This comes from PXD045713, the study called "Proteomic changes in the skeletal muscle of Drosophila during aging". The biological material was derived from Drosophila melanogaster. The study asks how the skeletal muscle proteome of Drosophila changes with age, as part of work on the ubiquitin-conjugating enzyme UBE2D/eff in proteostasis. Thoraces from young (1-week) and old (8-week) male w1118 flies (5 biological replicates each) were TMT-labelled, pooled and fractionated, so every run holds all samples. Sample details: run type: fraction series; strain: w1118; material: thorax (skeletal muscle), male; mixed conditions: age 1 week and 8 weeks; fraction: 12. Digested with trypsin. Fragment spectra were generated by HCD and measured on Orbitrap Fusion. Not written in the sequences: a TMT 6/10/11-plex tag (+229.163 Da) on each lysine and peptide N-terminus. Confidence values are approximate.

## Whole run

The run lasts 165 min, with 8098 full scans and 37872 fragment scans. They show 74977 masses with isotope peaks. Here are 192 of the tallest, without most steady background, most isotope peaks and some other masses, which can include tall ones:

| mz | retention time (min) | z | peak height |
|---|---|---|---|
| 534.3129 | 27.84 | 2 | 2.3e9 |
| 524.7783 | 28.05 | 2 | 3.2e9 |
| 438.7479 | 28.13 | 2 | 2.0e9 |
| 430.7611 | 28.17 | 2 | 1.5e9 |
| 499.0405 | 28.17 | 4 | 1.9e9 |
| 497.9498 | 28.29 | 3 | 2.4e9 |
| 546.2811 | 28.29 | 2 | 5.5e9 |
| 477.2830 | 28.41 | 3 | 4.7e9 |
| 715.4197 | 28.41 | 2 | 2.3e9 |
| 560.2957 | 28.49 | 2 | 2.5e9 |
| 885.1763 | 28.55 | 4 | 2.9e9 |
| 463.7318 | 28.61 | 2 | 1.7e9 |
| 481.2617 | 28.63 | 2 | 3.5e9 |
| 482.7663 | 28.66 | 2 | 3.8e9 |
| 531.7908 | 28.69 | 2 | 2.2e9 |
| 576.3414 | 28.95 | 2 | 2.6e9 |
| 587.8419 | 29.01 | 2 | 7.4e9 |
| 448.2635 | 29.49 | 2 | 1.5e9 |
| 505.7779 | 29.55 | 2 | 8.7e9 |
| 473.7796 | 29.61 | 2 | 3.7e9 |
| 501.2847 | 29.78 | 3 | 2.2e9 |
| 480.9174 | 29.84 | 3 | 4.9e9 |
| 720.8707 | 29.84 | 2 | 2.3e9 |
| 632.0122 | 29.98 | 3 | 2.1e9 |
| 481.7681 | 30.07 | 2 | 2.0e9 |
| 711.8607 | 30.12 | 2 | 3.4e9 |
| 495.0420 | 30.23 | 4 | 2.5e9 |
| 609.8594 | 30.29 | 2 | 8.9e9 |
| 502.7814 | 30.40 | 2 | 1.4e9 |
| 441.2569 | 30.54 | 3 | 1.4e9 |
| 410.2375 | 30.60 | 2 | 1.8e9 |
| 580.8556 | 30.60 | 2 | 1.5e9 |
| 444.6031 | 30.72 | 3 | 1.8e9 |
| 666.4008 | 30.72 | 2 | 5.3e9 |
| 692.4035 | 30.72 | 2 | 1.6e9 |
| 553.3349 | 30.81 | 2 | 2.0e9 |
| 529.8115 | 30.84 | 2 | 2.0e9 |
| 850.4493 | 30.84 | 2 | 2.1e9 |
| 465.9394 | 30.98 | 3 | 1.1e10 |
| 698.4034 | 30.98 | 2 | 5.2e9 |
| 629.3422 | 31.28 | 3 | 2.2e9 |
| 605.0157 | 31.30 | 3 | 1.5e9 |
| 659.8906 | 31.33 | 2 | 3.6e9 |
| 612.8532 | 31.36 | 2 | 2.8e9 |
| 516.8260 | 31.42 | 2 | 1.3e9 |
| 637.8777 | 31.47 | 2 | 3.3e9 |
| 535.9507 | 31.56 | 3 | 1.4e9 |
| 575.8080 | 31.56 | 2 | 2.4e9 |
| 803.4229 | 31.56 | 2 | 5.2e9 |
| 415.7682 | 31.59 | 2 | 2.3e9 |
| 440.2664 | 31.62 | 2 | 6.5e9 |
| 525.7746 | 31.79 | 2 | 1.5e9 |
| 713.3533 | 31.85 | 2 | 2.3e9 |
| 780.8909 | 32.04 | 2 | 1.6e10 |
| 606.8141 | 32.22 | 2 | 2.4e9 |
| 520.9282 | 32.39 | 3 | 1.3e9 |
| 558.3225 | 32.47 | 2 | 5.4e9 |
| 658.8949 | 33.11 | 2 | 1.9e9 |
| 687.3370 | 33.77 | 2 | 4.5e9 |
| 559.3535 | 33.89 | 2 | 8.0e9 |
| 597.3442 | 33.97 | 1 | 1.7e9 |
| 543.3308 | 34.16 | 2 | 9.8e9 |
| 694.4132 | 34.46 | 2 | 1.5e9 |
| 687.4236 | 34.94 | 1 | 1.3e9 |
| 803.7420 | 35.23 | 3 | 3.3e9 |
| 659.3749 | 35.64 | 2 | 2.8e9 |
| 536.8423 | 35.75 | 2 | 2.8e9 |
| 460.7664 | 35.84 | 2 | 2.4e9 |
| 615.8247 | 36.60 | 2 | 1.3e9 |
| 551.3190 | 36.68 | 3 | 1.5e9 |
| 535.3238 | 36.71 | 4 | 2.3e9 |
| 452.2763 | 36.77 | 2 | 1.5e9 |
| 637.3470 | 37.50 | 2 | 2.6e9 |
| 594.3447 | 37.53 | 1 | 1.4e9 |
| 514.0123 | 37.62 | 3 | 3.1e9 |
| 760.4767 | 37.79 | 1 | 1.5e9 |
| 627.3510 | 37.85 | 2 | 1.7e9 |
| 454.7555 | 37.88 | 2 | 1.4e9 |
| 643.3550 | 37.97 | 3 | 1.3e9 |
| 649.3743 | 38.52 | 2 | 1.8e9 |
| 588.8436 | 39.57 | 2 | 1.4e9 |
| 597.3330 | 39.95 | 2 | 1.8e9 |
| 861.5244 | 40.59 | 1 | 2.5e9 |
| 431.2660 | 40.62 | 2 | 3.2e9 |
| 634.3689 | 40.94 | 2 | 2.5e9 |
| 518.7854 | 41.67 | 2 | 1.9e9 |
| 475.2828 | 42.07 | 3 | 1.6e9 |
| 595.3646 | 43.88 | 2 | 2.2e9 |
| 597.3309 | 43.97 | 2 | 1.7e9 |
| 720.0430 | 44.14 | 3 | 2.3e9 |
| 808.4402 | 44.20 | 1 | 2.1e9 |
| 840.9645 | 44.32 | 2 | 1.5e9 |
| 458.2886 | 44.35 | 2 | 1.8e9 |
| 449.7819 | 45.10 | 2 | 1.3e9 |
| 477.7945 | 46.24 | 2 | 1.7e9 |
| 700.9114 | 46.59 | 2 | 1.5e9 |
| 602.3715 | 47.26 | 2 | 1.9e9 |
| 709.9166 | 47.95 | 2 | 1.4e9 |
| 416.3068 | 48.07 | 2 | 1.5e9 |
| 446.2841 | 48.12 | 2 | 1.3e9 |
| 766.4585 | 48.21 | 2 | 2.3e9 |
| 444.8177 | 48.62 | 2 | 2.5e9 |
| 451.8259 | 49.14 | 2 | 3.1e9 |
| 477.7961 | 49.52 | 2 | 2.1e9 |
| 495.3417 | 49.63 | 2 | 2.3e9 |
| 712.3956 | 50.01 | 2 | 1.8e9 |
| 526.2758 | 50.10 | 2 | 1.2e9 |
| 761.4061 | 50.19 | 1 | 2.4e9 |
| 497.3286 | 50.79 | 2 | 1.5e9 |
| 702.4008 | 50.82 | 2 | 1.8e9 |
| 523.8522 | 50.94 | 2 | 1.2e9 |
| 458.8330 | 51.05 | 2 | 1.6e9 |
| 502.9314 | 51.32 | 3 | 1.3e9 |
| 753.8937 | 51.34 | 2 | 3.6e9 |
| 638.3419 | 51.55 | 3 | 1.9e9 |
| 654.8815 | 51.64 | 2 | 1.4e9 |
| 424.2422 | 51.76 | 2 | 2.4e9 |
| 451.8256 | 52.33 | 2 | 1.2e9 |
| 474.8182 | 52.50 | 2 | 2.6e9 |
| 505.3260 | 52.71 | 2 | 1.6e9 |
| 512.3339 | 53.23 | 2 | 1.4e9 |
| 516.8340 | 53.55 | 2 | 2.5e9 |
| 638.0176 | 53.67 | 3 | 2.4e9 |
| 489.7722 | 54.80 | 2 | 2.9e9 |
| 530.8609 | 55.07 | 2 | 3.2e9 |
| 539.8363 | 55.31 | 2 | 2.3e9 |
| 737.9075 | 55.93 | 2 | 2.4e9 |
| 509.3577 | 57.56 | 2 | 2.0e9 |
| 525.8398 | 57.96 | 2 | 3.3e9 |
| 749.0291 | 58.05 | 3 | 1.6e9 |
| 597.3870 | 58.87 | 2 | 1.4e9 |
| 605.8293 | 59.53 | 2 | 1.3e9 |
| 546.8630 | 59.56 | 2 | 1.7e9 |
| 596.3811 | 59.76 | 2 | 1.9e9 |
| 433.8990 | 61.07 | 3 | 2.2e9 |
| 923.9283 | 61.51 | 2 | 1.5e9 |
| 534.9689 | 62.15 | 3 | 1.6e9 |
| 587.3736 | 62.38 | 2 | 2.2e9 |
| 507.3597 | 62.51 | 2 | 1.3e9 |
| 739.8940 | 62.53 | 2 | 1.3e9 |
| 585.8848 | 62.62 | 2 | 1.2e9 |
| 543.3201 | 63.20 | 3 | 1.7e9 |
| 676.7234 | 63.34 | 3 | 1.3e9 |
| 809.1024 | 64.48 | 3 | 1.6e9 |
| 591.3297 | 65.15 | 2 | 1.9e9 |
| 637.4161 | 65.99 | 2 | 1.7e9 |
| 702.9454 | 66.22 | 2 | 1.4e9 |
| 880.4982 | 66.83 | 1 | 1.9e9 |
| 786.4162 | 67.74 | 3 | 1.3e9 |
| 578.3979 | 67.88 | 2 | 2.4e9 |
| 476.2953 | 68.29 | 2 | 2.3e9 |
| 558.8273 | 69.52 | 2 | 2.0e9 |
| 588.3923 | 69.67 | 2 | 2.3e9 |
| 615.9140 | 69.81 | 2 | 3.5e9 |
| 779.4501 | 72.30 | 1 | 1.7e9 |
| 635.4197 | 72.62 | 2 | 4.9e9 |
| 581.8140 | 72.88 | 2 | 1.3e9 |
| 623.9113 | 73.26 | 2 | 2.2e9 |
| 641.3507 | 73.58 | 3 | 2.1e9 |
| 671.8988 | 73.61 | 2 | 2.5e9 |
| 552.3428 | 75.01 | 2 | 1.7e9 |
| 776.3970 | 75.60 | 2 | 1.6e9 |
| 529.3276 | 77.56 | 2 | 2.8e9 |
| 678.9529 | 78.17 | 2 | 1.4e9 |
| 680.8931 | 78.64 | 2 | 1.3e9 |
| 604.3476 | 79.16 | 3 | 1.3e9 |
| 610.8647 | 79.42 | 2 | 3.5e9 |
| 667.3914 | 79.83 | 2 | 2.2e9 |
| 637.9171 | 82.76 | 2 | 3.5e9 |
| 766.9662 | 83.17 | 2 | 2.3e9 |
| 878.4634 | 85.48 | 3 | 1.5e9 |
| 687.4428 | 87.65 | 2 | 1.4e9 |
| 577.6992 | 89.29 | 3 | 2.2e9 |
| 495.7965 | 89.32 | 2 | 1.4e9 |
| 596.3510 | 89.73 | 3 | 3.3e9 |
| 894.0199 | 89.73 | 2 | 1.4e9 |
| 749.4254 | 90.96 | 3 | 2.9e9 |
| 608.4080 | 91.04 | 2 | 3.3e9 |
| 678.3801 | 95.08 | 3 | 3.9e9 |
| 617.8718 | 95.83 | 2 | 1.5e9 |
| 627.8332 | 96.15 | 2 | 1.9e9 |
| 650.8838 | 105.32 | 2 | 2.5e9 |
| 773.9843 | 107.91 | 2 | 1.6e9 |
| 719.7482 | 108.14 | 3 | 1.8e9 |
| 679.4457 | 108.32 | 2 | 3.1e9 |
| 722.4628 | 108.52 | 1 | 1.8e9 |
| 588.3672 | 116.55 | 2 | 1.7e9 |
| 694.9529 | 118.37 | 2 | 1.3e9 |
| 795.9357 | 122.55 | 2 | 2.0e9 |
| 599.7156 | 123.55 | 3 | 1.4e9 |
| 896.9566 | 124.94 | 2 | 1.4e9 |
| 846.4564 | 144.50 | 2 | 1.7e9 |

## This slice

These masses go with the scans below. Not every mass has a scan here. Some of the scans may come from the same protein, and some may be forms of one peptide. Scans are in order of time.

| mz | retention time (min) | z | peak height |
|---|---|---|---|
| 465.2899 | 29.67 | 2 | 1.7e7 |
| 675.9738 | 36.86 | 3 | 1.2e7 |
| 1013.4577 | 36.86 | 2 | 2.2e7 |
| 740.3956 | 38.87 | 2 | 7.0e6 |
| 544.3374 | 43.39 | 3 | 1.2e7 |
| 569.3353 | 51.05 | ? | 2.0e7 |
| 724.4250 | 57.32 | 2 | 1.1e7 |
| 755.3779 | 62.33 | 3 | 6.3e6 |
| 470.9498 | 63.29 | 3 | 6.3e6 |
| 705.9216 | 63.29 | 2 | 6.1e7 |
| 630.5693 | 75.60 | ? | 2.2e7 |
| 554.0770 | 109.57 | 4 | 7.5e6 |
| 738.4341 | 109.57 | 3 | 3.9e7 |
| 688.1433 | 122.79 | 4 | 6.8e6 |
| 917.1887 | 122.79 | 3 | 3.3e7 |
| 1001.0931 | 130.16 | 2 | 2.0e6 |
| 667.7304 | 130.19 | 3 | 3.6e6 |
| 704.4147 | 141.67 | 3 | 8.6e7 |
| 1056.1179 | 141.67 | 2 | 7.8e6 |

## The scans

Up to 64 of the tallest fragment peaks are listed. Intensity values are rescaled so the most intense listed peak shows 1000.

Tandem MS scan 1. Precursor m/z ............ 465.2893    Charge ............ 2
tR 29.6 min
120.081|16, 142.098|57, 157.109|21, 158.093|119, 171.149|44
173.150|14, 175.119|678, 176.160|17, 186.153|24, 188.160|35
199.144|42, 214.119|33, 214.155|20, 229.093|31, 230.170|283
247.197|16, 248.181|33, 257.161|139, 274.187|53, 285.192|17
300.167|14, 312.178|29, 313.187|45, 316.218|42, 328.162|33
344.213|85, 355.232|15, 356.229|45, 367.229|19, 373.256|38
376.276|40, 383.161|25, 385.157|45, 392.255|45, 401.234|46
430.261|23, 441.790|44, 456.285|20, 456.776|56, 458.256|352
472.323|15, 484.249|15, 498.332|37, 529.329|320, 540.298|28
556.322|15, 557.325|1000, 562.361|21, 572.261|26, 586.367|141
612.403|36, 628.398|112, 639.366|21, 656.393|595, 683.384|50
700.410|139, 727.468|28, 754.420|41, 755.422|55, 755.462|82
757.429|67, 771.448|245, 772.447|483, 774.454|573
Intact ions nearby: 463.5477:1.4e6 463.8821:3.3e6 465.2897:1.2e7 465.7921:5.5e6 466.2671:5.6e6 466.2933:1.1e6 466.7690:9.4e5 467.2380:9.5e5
Best match: NGGVVVR
Estimated probability: 99%
Labelled peaks: 157.109 (y_1-H2O), 158.093 (y_1-NH3), 171.149 (VV-CO internal), 175.119 (y_1), 199.144 (VV internal), 214.119 (GGV internal), 230.170 (tag ion), 257.161 (y_2-NH3), 274.187 (y_2), 313.187 (GGVV internal), 316.218 (a_1), 344.213 (b_1), 355.232 (GVVV internal), 356.229 (y_3-NH3), 373.256 (y_3), 401.234 (b_2), 430.261 (a_3), 456.285 (precursor-H2O 2+), 456.776 (precursor-NH3 2+), 458.256 (b_3), 472.323 (y_4), 529.329 (a_4), 540.298 (b_4-NH3), 557.325 (b_4), 586.367 (y_6), 628.398 (a_5), 639.366 (b_5-NH3), 656.393 (b_5), 727.468 (a_6), 755.462 (b_6)

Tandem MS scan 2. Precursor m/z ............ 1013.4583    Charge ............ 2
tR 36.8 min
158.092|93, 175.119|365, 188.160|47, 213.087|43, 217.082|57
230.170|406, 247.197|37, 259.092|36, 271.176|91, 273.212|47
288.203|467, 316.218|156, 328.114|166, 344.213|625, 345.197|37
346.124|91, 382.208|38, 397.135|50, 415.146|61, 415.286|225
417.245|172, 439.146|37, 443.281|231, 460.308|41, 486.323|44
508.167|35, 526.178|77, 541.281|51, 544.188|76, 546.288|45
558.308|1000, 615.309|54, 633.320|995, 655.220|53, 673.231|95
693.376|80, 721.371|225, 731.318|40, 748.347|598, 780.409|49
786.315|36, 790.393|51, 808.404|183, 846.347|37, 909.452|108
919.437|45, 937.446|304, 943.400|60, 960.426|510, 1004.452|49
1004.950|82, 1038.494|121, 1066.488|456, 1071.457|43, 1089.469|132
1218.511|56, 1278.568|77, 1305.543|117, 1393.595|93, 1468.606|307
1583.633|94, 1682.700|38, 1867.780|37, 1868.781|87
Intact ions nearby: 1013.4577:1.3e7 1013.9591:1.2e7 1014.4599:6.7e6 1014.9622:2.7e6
Best match: NVDYSEEPDDSEELR
Estimated probability: 99%
Labelled peaks: 158.092 (y_1-NH3), 175.119 (y_1), 213.087 (PD internal), 217.082 (SE internal), 230.170 (tag ion), 259.092 (EE internal), 271.176 (y_2-NH3), 288.203 (y_2), 316.218 (a_1), 328.114 (PDD internal), 344.213 (b_1), 346.124 (SEE internal), 415.146 (PDDS internal), 415.286 (a_2), 417.245 (y_3), 443.281 (b_2), 541.281 (b_3-NH3), 544.188 (PDDSE internal), 546.288 (y_4), 558.308 (b_3), 615.309 (y_5-H2O), 633.320 (y_5), 673.231 (PDDSEE internal), 693.376 (a_4), 721.371 (b_4), 731.318 (y_6-NH3), 748.347 (y_6), 780.409 (a_5), 790.393 (b_5-H2O), 808.404 (b_5), 846.347 (y_7-NH3), 909.452 (a_6), 919.437 (b_6-H2O), 937.446 (b_6), 943.400 (y_8-NH3), 960.426 (y_8), 1004.452 (precursor-H2O 2+), 1004.950 (precursor-NH3 2+), 1038.494 (a_7), 1066.488 (b_7), 1071.457 (y_9-H2O), 1089.469 (y_9), 1218.511 (y_10), 1278.568 (b_9), 1305.543 (y_11), 1393.595 (b_10), 1468.606 (y_12), 1583.633 (y_13), 1682.700 (y_14)

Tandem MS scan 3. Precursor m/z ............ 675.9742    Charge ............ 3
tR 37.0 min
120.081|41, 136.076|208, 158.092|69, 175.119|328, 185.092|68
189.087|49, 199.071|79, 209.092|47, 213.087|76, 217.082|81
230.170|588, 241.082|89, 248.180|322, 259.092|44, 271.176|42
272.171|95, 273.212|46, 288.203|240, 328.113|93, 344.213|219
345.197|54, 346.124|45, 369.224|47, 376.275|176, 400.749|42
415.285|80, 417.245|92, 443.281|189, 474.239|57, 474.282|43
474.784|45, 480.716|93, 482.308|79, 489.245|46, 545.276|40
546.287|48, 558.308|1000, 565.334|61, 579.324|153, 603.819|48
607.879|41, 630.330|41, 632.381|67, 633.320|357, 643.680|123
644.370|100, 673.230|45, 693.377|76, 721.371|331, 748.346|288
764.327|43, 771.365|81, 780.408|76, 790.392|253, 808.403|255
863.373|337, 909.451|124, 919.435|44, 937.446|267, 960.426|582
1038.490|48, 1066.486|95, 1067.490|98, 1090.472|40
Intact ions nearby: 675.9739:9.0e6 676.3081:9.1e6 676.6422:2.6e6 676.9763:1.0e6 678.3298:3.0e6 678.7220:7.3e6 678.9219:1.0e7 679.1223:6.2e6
The same neutral mass as scan 2, in a different charge state and at about the same time. The peaks in common include that scan's b_7, y_1, y_2, y_3, y_4, y_5, y_6 and y_8.
Best match: NVDYSEEPDDSEELR
Estimated probability: 99%
Labelled peaks: 136.076 (immonium Y), 158.092 (y_1-NH3), 175.119 (y_1), 185.092 (PD-CO internal), 189.087 (SE-CO internal), 199.071 (SE-H2O internal), 213.087 (PD internal), 217.082 (SE internal), 230.170 (tag ion), 241.082 (EE-H2O internal), 259.092 (EE internal), 271.176 (y_2-NH3), 288.203 (y_2), 328.113 (PDD internal), 344.213 (b_1), 346.124 (SEE internal), 415.285 (a_2), 417.245 (y_3), 443.281 (b_2), 480.716 (y_8 2+), 546.287 (y_4), 558.308 (b_3), 633.320 (y_5), 673.230 (PDDSEE internal), 693.377 (a_4), 721.371 (b_4), 748.346 (y_6), 780.408 (a_5), 790.392 (b_5-H2O), 808.403 (b_5), 863.373 (y_7), 909.451 (a_6), 919.435 (b_6-H2O), 937.446 (b_6), 960.426 (y_8), 1038.490 (a_7), 1066.486 (b_7), 1067.490 (b_7 isotope)

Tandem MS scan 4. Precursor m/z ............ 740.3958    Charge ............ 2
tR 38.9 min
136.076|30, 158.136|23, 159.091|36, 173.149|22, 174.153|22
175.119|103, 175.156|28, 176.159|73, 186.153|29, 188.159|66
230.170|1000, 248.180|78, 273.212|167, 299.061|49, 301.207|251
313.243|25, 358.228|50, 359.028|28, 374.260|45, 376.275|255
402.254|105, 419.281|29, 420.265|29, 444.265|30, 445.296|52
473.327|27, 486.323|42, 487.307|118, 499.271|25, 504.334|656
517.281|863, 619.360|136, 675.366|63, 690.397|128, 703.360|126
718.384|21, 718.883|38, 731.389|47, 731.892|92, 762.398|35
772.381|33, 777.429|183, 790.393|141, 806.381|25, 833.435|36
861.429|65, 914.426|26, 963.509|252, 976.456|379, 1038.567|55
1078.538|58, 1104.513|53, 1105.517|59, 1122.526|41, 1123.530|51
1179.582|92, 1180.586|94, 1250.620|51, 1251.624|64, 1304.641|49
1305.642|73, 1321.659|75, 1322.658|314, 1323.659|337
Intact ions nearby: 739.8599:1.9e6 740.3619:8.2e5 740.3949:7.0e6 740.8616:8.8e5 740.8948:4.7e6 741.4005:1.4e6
Best match: ATDWSADQK
Estimated probability: 99%
Labelled peaks: 159.091 (immonium W), 230.170 (tag ion), 273.212 (a_1), 301.207 (b_1), 374.260 (a_2), 376.275 (y_1), 402.254 (b_2), 486.323 (y_2-H2O), 487.307 (y_2-NH3), 499.271 (b_3-H2O), 504.334 (y_2), 517.281 (b_3), 619.360 (y_3), 675.366 (a_4), 690.397 (y_4), 703.360 (b_4), 731.389 (precursor-H2O 2+), 762.398 (a_5), 772.381 (b_5-H2O), 777.429 (y_5), 790.393 (b_5), 833.435 (a_6), 861.429 (b_6), 963.509 (y_6), 976.456 (b_7), 1078.538 (y_7), 1104.513 (b_8), 1105.517 (b_8 isotope), 1179.582 (y_8), 1180.586 (y_8 isotope)

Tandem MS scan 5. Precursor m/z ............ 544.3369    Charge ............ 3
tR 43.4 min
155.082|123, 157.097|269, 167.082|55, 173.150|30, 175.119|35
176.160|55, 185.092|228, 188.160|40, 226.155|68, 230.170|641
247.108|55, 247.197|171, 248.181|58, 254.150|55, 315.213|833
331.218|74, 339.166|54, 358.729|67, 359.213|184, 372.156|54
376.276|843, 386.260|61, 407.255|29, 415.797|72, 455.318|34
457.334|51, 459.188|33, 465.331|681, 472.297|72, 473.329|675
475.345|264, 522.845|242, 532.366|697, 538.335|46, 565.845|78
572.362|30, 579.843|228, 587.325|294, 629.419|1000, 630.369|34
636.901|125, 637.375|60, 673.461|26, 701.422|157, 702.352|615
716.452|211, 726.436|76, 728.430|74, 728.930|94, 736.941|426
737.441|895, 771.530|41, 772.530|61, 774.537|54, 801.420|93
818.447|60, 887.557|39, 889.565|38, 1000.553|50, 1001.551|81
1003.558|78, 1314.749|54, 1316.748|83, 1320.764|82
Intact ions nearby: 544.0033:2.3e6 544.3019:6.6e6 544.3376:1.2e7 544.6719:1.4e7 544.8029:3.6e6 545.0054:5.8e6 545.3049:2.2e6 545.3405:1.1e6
Best match: ELDDVKPK
Estimated probability: 99%
Labelled peaks: 230.170 (tag ion), 331.218 (a_1), 359.213 (b_1), 376.276 (y_1), 415.797 (y_3 2+), 455.318 (y_2-H2O), 465.331 (y_4 2+), 472.297 (b_2), 473.329 (y_2), 522.845 (y_5 2+), 538.335 (precursor-H2O 3+), 572.362 (DVK internal), 579.843 (b_6 2+), 587.325 (b_3), 636.901 (y_7 2+), 702.352 (b_4), 801.420 (b_5)

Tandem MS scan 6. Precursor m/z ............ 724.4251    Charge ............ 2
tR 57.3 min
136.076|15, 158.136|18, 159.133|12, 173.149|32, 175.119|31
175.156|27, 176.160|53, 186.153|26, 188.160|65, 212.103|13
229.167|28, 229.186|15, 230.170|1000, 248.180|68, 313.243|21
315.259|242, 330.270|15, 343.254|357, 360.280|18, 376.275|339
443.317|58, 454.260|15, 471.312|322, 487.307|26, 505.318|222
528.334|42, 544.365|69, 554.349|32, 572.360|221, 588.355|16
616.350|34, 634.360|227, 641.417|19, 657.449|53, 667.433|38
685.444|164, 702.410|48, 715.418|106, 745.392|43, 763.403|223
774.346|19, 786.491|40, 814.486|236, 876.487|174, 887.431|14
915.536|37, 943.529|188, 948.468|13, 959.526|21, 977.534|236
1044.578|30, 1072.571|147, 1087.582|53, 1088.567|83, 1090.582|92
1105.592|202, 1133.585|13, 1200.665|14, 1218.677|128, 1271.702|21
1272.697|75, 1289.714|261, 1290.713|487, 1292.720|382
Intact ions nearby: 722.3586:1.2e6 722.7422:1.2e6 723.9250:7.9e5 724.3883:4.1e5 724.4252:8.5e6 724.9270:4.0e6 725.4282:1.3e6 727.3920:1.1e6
Best match: LQTLEEEK
Estimated probability: 99%
Labelled peaks: 230.170 (tag ion), 315.259 (a_1), 343.254 (b_1), 376.275 (y_1), 443.317 (a_2), 471.312 (b_2), 487.307 (y_2-H2O), 505.318 (y_2), 544.365 (a_3), 554.349 (b_3-H2O), 572.360 (b_3), 616.350 (y_3-H2O), 634.360 (y_3), 657.449 (a_4), 667.433 (b_4-H2O), 685.444 (b_4), 715.418 (precursor-H2O 2+), 745.392 (y_4-H2O), 763.403 (y_4), 786.491 (a_5), 814.486 (b_5), 876.487 (y_5), 915.536 (a_6), 943.529 (b_6), 959.526 (y_6-H2O), 977.534 (y_6), 1044.578 (a_7), 1072.571 (b_7), 1087.582 (y_7-H2O), 1088.567 (y_7-NH3), 1105.592 (y_7)

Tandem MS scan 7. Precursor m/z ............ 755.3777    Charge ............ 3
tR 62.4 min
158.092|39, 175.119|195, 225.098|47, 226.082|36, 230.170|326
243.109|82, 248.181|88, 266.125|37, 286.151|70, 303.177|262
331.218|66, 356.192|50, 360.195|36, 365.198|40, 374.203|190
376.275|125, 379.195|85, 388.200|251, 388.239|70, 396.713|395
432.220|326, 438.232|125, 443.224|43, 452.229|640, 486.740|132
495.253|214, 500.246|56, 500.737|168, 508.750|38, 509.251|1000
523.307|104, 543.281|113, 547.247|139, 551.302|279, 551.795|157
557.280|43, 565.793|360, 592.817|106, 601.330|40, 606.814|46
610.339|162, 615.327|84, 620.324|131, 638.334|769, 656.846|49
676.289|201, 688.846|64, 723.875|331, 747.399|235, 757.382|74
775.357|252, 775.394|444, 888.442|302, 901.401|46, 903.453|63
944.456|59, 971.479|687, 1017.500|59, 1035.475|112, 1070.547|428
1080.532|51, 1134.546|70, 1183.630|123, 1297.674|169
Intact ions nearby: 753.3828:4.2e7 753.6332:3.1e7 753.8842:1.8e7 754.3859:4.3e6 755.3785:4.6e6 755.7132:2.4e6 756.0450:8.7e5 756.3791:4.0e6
Best match: TGYSHQNLVM[Oxidation]LVEDEQR
Estimated probability: 99%
Labelled peaks: 158.092 (y_1-NH3), 175.119 (y_1), 225.098 (SH internal), 230.170 (tag ion), 243.109 (QN internal), 266.125 (HQ internal), 286.151 (y_2-NH3), 303.177 (y_2), 331.218 (b_1), 356.192 (QNL internal), 360.195 (LVM[Oxidation] internal), 379.195 (b_5-H2O 2+), 388.200 (b_5 2+), 388.239 (b_2), 432.220 (y_3), 443.224 (b_6-H2O 2+), 452.229 (b_6 2+), 500.246 (b_7-H2O 2+), 500.737 (b_7-NH3 2+), 509.251 (b_7 2+), 523.307 (a_3), 547.247 (y_4), 551.302 (b_3), 557.280 (b_8-NH3 2+), 565.793 (b_8 2+), 606.814 (b_9-NH3 2+), 610.339 (a_4), 615.327 (b_9 2+), 620.324 (b_4-H2O), 638.334 (b_4), 676.289 (y_5), 688.846 (b_10 2+), 747.399 (a_5), 757.382 (b_5-H2O), 775.357 (y_6), 775.394 (b_5), 888.442 (y_7), 903.453 (b_6), 971.479 (y_8-CH4SO), 1017.500 (b_7), 1035.475 (y_8), 1070.547 (y_9-CH4SO), 1134.546 (y_9), 1183.630 (y_10-CH4SO), 1297.674 (y_11-CH4SO)

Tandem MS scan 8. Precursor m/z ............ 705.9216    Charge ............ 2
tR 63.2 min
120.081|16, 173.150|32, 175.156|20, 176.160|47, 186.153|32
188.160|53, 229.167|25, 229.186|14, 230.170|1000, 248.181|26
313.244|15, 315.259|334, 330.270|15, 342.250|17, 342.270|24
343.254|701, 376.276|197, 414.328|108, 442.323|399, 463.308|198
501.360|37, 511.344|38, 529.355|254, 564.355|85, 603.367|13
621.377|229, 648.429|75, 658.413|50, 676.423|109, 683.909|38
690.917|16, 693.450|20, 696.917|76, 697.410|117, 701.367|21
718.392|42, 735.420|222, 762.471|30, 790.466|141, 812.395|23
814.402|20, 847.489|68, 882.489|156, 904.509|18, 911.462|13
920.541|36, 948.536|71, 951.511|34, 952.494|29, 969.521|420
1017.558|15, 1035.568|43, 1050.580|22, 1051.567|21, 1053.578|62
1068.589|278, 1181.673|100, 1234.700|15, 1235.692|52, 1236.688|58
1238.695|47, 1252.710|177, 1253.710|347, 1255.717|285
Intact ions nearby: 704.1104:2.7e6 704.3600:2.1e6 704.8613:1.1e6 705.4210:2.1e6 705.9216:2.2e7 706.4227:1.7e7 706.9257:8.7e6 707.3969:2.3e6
Best match: LVSFNGTSK
Estimated probability: 99%
Labelled peaks: 120.081 (immonium F), 230.170 (tag ion), 315.259 (a_1), 343.254 (b_1), 376.276 (y_1), 414.328 (a_2), 442.323 (b_2), 463.308 (y_2), 501.360 (a_3), 511.344 (b_3-H2O), 529.355 (b_3), 564.355 (y_3), 603.367 (y_4-H2O), 621.377 (y_4), 648.429 (a_4), 658.413 (b_4-H2O), 676.423 (b_4), 696.917 (precursor-H2O 2+), 697.410 (precursor-NH3 2+), 718.392 (y_5-NH3), 735.420 (y_5), 762.471 (a_5), 790.466 (b_5), 847.489 (b_6), 882.489 (y_6), 920.541 (a_7), 948.536 (b_7), 951.511 (y_7-H2O), 952.494 (y_7-NH3), 969.521 (y_7), 1017.558 (b_8-H2O), 1035.568 (b_8), 1050.580 (y_8-H2O), 1051.567 (y_8-NH3), 1068.589 (y_8)

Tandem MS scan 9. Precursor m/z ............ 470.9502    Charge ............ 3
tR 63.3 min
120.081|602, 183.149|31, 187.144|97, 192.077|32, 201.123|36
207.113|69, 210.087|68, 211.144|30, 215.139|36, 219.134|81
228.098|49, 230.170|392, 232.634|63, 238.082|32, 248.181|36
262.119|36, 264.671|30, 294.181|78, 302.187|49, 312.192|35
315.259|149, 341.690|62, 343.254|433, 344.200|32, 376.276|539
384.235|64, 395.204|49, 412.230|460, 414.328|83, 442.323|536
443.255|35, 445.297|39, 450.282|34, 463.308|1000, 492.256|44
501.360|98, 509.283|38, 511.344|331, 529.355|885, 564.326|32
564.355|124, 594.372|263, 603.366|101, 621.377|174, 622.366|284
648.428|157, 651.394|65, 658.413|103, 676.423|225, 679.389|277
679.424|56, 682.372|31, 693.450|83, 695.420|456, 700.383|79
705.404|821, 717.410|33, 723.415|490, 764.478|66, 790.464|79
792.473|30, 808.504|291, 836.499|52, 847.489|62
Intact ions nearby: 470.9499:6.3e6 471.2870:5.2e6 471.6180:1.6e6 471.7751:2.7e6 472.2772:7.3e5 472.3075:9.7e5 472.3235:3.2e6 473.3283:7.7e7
Same neutral mass as scan 8, at another charge and at about the same time. The peaks in common include scan 8's b_3, b_4, b_5, b_6, y_1, y_2, y_3 and y_4.
Best match: LVSFNGTSK
Estimated probability: 99%
Labelled peaks: 120.081 (immonium F), 230.170 (tag ion), 262.119 (FN internal), 302.187 (y_4-H2O 2+), 315.259 (a_1), 343.254 (b_1), 376.276 (y_1), 414.328 (a_2), 442.323 (b_2), 445.297 (y_2-H2O), 463.308 (y_2), 501.360 (a_3), 511.344 (b_3-H2O), 529.355 (b_3), 564.355 (y_3), 603.366 (y_4-H2O), 621.377 (y_4), 648.428 (a_4), 658.413 (b_4-H2O), 676.423 (b_4), 717.410 (y_5-H2O), 790.464 (b_5), 847.489 (b_6)

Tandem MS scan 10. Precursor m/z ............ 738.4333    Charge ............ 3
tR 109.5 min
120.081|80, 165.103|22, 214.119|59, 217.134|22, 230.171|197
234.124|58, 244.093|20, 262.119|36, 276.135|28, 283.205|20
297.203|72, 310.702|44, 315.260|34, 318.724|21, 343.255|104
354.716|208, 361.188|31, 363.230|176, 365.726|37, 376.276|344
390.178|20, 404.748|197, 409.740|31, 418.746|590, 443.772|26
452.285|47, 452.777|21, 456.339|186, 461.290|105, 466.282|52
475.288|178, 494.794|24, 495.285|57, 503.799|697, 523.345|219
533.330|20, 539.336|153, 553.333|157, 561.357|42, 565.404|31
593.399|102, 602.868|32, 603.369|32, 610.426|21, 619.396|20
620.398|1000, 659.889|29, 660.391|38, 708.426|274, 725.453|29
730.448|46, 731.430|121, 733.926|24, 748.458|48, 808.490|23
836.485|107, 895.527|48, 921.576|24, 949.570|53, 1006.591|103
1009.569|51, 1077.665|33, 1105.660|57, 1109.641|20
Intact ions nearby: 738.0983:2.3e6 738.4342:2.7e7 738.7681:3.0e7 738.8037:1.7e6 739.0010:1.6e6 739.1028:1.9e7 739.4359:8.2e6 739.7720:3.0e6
Best match: LLHDQLGVVNFQPFK
Estimated probability: 99%
Labelled peaks: 120.081 (immonium F), 214.119 (VN internal), 230.171 (tag ion), 234.124 (NF-CO internal), 244.093 (DQ internal), 262.119 (NF internal), 276.135 (FQ internal), 297.203 (b_3 2+), 310.702 (y_3 2+), 315.260 (a_1), 343.255 (b_1), 354.716 (b_4 2+), 361.188 (VNF internal), 376.276 (y_1), 390.178 (NFQ internal), 409.740 (b_5-H2O 2+), 418.746 (b_5 2+), 456.339 (b_2), 466.282 (b_6-H2O 2+), 475.288 (b_6 2+), 494.794 (b_7-H2O 2+), 495.285 (b_7-NH3 2+), 503.799 (b_7 2+), 523.345 (y_2), 553.333 (b_8 2+), 565.404 (a_3), 593.399 (b_3), 602.868 (b_9 2+), 603.369 (y_3-NH3), 620.398 (y_3), 659.889 (b_10 2+), 660.391 (b_10 2+ isotope), 708.426 (b_4), 730.448 (y_4-H2O), 731.430 (y_4-NH3), 748.458 (y_4), 808.490 (a_5), 836.485 (b_5), 895.527 (y_5), 921.576 (a_6), 949.570 (b_6), 1006.591 (b_7), 1009.569 (y_6), 1077.665 (a_8), 1105.660 (b_8)

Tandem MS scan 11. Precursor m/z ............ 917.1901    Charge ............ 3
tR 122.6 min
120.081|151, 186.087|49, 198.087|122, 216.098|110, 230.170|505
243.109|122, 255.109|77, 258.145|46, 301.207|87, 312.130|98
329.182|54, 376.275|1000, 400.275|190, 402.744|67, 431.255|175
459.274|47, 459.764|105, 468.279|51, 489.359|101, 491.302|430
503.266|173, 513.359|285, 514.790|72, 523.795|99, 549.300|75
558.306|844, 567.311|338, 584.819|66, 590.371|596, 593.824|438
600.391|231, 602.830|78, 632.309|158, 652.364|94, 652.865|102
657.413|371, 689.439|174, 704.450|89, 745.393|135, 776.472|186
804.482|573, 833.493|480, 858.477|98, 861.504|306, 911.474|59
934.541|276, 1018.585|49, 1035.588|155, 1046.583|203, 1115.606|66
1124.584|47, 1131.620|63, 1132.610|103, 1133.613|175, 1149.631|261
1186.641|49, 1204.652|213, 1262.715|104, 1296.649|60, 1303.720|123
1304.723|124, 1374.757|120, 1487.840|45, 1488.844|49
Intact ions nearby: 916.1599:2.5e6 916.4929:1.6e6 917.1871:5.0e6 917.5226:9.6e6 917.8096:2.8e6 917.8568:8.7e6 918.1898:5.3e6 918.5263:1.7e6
Best match: AVLSGFGGQSAVALINTTGSVVDK
Estimated probability: 99%
Labelled peaks: 120.081 (immonium F), 186.087 (GQ internal), 198.087 (QS-H2O internal), 216.098 (QS internal), 230.170 (tag ion), 243.109 (GGQ internal), 258.145 (LSG internal), 301.207 (b_1), 329.182 (INT internal), 376.275 (y_1), 400.275 (b_2), 491.302 (y_2), 513.359 (b_3), 590.371 (y_3), 600.391 (b_4), 657.413 (b_5), 689.439 (y_4), 776.472 (y_5), 804.482 (b_6), 833.493 (y_6), 861.504 (b_7), 934.541 (y_7), 1018.585 (a_9), 1035.588 (y_8), 1046.583 (b_9), 1115.606 (b_10-H2O), 1131.620 (y_9-H2O), 1132.610 (y_9-NH3), 1133.613 (b_10), 1149.631 (y_9), 1186.641 (b_11-H2O), 1204.652 (b_11), 1262.715 (y_10), 1303.720 (b_12), 1304.723 (b_12 isotope), 1374.757 (b_13), 1487.840 (b_14), 1488.844 (b_14 isotope)

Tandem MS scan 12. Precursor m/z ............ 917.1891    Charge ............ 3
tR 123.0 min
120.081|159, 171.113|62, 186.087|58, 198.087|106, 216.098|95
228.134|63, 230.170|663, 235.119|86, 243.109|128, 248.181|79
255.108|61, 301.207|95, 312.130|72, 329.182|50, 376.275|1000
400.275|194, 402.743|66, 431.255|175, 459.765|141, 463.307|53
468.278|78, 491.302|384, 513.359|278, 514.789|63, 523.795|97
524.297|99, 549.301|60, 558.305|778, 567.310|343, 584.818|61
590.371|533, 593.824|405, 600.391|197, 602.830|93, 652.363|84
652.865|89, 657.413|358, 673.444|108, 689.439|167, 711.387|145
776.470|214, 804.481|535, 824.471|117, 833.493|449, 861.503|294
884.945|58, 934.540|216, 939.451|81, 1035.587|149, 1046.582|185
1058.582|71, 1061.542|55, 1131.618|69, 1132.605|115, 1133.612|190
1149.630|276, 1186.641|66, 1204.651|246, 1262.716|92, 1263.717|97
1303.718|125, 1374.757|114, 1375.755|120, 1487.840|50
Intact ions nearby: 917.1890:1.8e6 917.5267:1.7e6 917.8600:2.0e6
Same precursor as scan 11 and at about the same time. Shared peaks include that scan's y_3, y_4, y_5, y_6, y_7, y_8, y_9 and y_10.
Best match: AVLSGFGGQSAVALINTTGSVVDK
Estimated probability: 99%
Labelled peaks: 120.081 (immonium F), 171.113 (AV internal), 186.087 (GQ internal), 198.087 (QS-H2O internal), 216.098 (QS internal), 228.134 (IN internal), 230.170 (tag ion), 243.109 (GGQ internal), 301.207 (b_1), 329.182 (INT internal), 376.275 (y_1), 400.275 (b_2), 491.302 (y_2), 513.359 (b_3), 590.371 (y_3), 600.391 (b_4), 657.413 (b_5), 689.439 (y_4), 776.470 (y_5), 804.481 (b_6), 833.493 (y_6), 861.503 (b_7), 934.540 (y_7), 1035.587 (y_8), 1046.582 (b_9), 1131.618 (y_9-H2O), 1132.605 (y_9-NH3), 1133.612 (b_10), 1149.630 (y_9), 1186.641 (b_11-H2O), 1204.651 (b_11), 1262.716 (y_10), 1263.717 (y_10 isotope), 1303.718 (b_12), 1374.757 (b_13), 1375.755 (b_13 isotope), 1487.840 (b_14)

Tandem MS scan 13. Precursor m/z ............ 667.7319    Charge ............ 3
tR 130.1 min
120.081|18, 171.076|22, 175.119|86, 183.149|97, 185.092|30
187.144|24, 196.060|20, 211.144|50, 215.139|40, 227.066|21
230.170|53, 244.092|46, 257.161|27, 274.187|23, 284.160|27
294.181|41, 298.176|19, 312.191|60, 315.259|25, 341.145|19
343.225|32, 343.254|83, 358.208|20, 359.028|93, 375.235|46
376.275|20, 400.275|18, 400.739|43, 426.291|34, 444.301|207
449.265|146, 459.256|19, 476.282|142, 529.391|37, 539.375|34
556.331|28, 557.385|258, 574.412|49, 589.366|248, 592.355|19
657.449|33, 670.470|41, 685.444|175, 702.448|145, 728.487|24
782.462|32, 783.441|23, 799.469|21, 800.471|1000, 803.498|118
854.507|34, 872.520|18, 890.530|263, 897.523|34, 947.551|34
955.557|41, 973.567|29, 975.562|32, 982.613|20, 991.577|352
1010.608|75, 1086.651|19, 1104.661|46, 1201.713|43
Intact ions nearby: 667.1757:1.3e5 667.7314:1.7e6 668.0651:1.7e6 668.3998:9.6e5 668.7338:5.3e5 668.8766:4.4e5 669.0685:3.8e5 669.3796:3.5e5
Best match: LTLQDPLTSTLLTTVR
Estimated probability: 99%
Labelled peaks: 175.119 (y_1), 183.149 (PL-CO internal), 187.144 (TL-CO internal), 211.144 (PL internal), 215.139 (TL internal), 230.170 (tag ion), 244.092 (QD internal), 257.161 (y_2-NH3), 274.187 (y_2), 294.181 (PLT-H2O internal), 312.191 (PLT internal), 315.259 (a_1), 341.145 (QDP internal), 343.254 (b_1), 358.208 (y_3-NH3), 375.235 (y_3), 426.291 (b_2-H2O), 444.301 (b_2), 459.256 (y_4-NH3), 476.282 (y_4), 529.391 (a_3), 539.375 (b_3-H2O), 557.385 (b_3), 589.366 (y_5), 592.355 (y_11-H2O 2+), 657.449 (a_4), 685.444 (b_4), 702.448 (y_6), 782.462 (b_5-H2O), 783.441 (b_5-NH3), 800.471 (b_5), 803.498 (y_7), 872.520 (y_8-H2O), 890.530 (y_8), 897.523 (b_6), 973.567 (y_9-H2O), 982.613 (a_7), 991.577 (y_9), 1010.608 (b_7), 1086.651 (y_10-H2O), 1104.661 (y_10), 1201.713 (y_11)

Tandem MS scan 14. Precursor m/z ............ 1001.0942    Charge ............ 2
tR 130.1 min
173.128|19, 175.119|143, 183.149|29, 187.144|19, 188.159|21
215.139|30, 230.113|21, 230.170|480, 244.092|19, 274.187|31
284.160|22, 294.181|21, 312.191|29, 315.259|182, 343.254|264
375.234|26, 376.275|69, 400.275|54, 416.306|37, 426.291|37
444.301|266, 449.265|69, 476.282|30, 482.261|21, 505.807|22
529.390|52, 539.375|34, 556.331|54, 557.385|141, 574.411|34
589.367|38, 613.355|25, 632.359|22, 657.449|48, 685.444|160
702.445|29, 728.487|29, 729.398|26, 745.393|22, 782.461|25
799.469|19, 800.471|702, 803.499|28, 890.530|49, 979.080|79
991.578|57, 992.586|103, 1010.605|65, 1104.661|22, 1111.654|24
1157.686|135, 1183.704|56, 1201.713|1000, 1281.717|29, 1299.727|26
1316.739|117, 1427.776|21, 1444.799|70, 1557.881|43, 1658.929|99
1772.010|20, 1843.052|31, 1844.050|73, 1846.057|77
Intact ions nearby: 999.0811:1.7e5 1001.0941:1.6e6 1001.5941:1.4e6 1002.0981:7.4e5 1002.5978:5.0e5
Same neutral mass as scan 13, at another charge and at about the same time. The peaks in common include that scan's y_4, y_5, y_6, y_7, y_8, y_9, y_10 and y_11.
Best match: LTLQDPLTSTLLTTVR
Estimated probability: 99%
Labelled peaks: 175.119 (y_1), 187.144 (TL-CO internal), 215.139 (TL internal), 230.170 (tag ion), 244.092 (QD internal), 274.187 (y_2), 294.181 (PLT-H2O internal), 312.191 (PLT internal), 315.259 (a_1), 343.254 (b_1), 375.234 (y_3), 416.306 (a_2), 426.291 (b_2-H2O), 444.301 (b_2), 476.282 (y_4), 529.390 (a_3), 539.375 (b_3-H2O), 557.385 (b_3), 589.367 (y_5), 613.355 (PLTSTL internal), 657.449 (a_4), 685.444 (b_4), 702.445 (y_6), 782.461 (b_5-H2O), 800.471 (b_5), 803.499 (y_7), 890.530 (y_8), 991.578 (y_9), 992.586 (precursor-NH3 2+), 1010.605 (b_7), 1104.661 (y_10), 1111.654 (b_8), 1183.704 (y_11-H2O), 1201.713 (y_11), 1281.717 (b_10-H2O), 1299.727 (b_10), 1316.739 (y_12), 1427.776 (y_13-NH3), 1444.799 (y_13), 1557.881 (y_14), 1658.929 (y_15)

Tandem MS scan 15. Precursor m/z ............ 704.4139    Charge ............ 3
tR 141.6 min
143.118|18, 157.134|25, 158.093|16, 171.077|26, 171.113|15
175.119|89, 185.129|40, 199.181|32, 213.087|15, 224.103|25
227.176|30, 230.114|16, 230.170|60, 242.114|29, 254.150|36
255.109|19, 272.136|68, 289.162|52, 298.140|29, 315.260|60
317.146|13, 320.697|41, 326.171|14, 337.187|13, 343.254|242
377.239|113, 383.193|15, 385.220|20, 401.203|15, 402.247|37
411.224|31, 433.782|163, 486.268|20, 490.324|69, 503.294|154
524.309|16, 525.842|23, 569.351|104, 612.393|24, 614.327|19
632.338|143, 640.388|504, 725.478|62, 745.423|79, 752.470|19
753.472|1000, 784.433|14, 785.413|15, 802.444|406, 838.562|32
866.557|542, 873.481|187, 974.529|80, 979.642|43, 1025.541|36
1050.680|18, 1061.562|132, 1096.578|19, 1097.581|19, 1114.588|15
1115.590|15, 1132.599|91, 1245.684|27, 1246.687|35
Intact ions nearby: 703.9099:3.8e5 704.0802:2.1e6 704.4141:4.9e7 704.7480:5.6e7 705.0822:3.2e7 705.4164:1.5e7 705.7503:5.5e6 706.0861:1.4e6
Best match: IPEALIIASTAGIETLNR
Estimated probability: 99%
Labelled peaks: 143.118 (GI-CO internal), 157.134 (AL-CO internal), 158.093 (y_1-NH3), 171.113 (GI internal), 175.119 (y_1), 185.129 (AL internal), 199.181 (LI-CO internal), 227.176 (LI internal), 230.114 (TAG internal), 230.170 (tag ion), 272.136 (y_2-NH3), 289.162 (y_2), 298.140 (PEA internal), 315.260 (a_1), 317.146 (STAG internal), 343.254 (b_1), 385.220 (y_3-NH3), 401.203 (GIET internal), 402.247 (y_3), 411.224 (PEAL internal), 486.268 (y_4-NH3), 503.294 (y_4), 524.309 (PEALI internal), 569.351 (b_3), 612.393 (a_4), 614.327 (y_5-H2O), 632.338 (y_5), 640.388 (b_4), 725.478 (a_5), 745.423 (y_6), 753.472 (b_5), 784.433 (y_7-H2O), 785.413 (y_7-NH3), 802.444 (y_7), 838.562 (a_6), 866.557 (b_6), 873.481 (y_8), 974.529 (y_9), 979.642 (b_7), 1050.680 (b_8), 1061.562 (y_10), 1114.588 (y_11-H2O), 1115.590 (y_11-H2O isotope), 1132.599 (y_11), 1245.684 (y_12), 1246.687 (y_12 isotope)

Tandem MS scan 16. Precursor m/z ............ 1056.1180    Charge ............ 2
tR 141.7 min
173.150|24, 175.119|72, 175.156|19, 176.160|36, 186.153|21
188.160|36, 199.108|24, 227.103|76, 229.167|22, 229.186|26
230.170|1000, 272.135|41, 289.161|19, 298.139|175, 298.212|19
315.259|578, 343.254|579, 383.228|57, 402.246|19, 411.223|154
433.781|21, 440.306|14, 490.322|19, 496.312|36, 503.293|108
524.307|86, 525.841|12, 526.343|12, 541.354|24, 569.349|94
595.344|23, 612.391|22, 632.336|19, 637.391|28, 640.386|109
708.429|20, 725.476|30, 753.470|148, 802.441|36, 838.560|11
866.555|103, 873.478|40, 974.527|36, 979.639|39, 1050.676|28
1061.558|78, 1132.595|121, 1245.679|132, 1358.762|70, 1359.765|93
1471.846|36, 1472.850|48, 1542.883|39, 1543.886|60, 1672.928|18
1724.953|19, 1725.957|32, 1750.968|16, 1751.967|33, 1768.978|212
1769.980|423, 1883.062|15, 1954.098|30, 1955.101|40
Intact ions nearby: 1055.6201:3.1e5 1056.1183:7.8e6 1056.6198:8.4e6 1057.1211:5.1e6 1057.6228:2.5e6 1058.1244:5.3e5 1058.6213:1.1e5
The same neutral mass as scan 15, in a different charge state and at about the same time. The peaks in common include that scan's y_4, y_5, y_7, y_8, y_9, y_10, y_11 and y_12.
Best match: IPEALIIASTAGIETLNR
Estimated probability: 99%
Labelled peaks: 175.119 (y_1), 199.108 (PE-CO internal), 227.103 (PE internal), 230.170 (tag ion), 272.135 (y_2-NH3), 289.161 (y_2), 298.139 (PEA internal), 298.212 (ALI internal), 315.259 (a_1), 343.254 (b_1), 402.246 (y_3), 411.223 (PEAL internal), 440.306 (b_2), 503.293 (y_4), 524.307 (PEALI internal), 541.354 (a_3), 569.349 (b_3), 612.391 (a_4), 632.336 (y_5), 637.391 (PEALII internal), 640.386 (b_4), 725.476 (a_5), 753.470 (b_5), 802.441 (y_7), 838.560 (a_6), 866.555 (b_6), 873.478 (y_8), 974.527 (y_9), 979.639 (b_7), 1050.676 (b_8), 1061.558 (y_10), 1132.595 (y_11), 1245.679 (y_12), 1358.762 (y_13), 1359.765 (y_13 isotope), 1471.846 (y_14), 1472.850 (y_14 isotope), 1542.883 (y_15), 1543.886 (y_15 isotope), 1750.968 (y_17-H2O), 1751.967 (y_17-NH3), 1768.978 (y_17), 1769.980 (y_17 isotope)

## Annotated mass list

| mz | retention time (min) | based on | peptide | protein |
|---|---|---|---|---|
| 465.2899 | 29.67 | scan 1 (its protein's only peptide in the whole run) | NGGVVVR | Daao2 (rests on one peptide) |
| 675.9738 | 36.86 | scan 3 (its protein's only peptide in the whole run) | NVDYSEEPDDSEELR | l(3)72Dr (rests on one peptide) |
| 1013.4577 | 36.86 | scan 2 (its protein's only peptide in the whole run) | NVDYSEEPDDSEELR | l(3)72Dr (rests on one peptide) |
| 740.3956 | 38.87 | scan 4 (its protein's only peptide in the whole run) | ATDWSADQK | beta-ketoacyl-[acyl-carrier-protein] synthase I (Q8IGI4) (rests on one peptide) |
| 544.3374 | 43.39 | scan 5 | ELDDVKPK | SMC3 |
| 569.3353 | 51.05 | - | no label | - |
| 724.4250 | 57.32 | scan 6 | LQTLEEEK | SMC3 |
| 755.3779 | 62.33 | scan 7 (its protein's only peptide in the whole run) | TGYSHQNLVM[Oxidation]LVEDEQR | yellow-d2 (rests on one peptide) |
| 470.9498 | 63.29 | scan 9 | LVSFNGTSK | Sec31 |
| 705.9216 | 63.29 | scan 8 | LVSFNGTSK | Sec31 |
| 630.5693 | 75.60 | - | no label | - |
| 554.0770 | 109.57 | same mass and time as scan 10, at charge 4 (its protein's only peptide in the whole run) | LLHDQLGVVNFQPFK | alphaCOP (rests on one peptide) |
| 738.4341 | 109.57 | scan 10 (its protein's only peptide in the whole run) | LLHDQLGVVNFQPFK | alphaCOP (rests on one peptide) |
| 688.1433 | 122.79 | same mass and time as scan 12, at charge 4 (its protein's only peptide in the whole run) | AVLSGFGGQSAVALINTTGSVVDK | CCS-RA (rests on one peptide) |
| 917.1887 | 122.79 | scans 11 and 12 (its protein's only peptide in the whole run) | AVLSGFGGQSAVALINTTGSVVDK | CCS-RA (rests on one peptide) |
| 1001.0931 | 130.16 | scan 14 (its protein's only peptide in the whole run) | LTLQDPLTSTLLTTVR | CG14100 (rests on one peptide) |
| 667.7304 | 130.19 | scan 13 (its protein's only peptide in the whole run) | LTLQDPLTSTLLTTVR | CG14100 (rests on one peptide) |
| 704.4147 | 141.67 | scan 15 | IPEALIIASTAGIETLNR | Sec31 |
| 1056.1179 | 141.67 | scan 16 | IPEALIIASTAGIETLNR | Sec31 |

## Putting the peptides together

- Scans 5 and 6: 2 peptides of Structural maintenance of chromosomes protein (SMC3, Q24098). These scans cover residues 231-238 and 374-381 of its 1231 residues.
- Scans 8, 9, 15 and 16: 2 peptides of Protein transport protein Sec31A (Sec31, A0A0B4LEZ1). These scans cover residues 392-400 and 587-604 of its 1260 residues.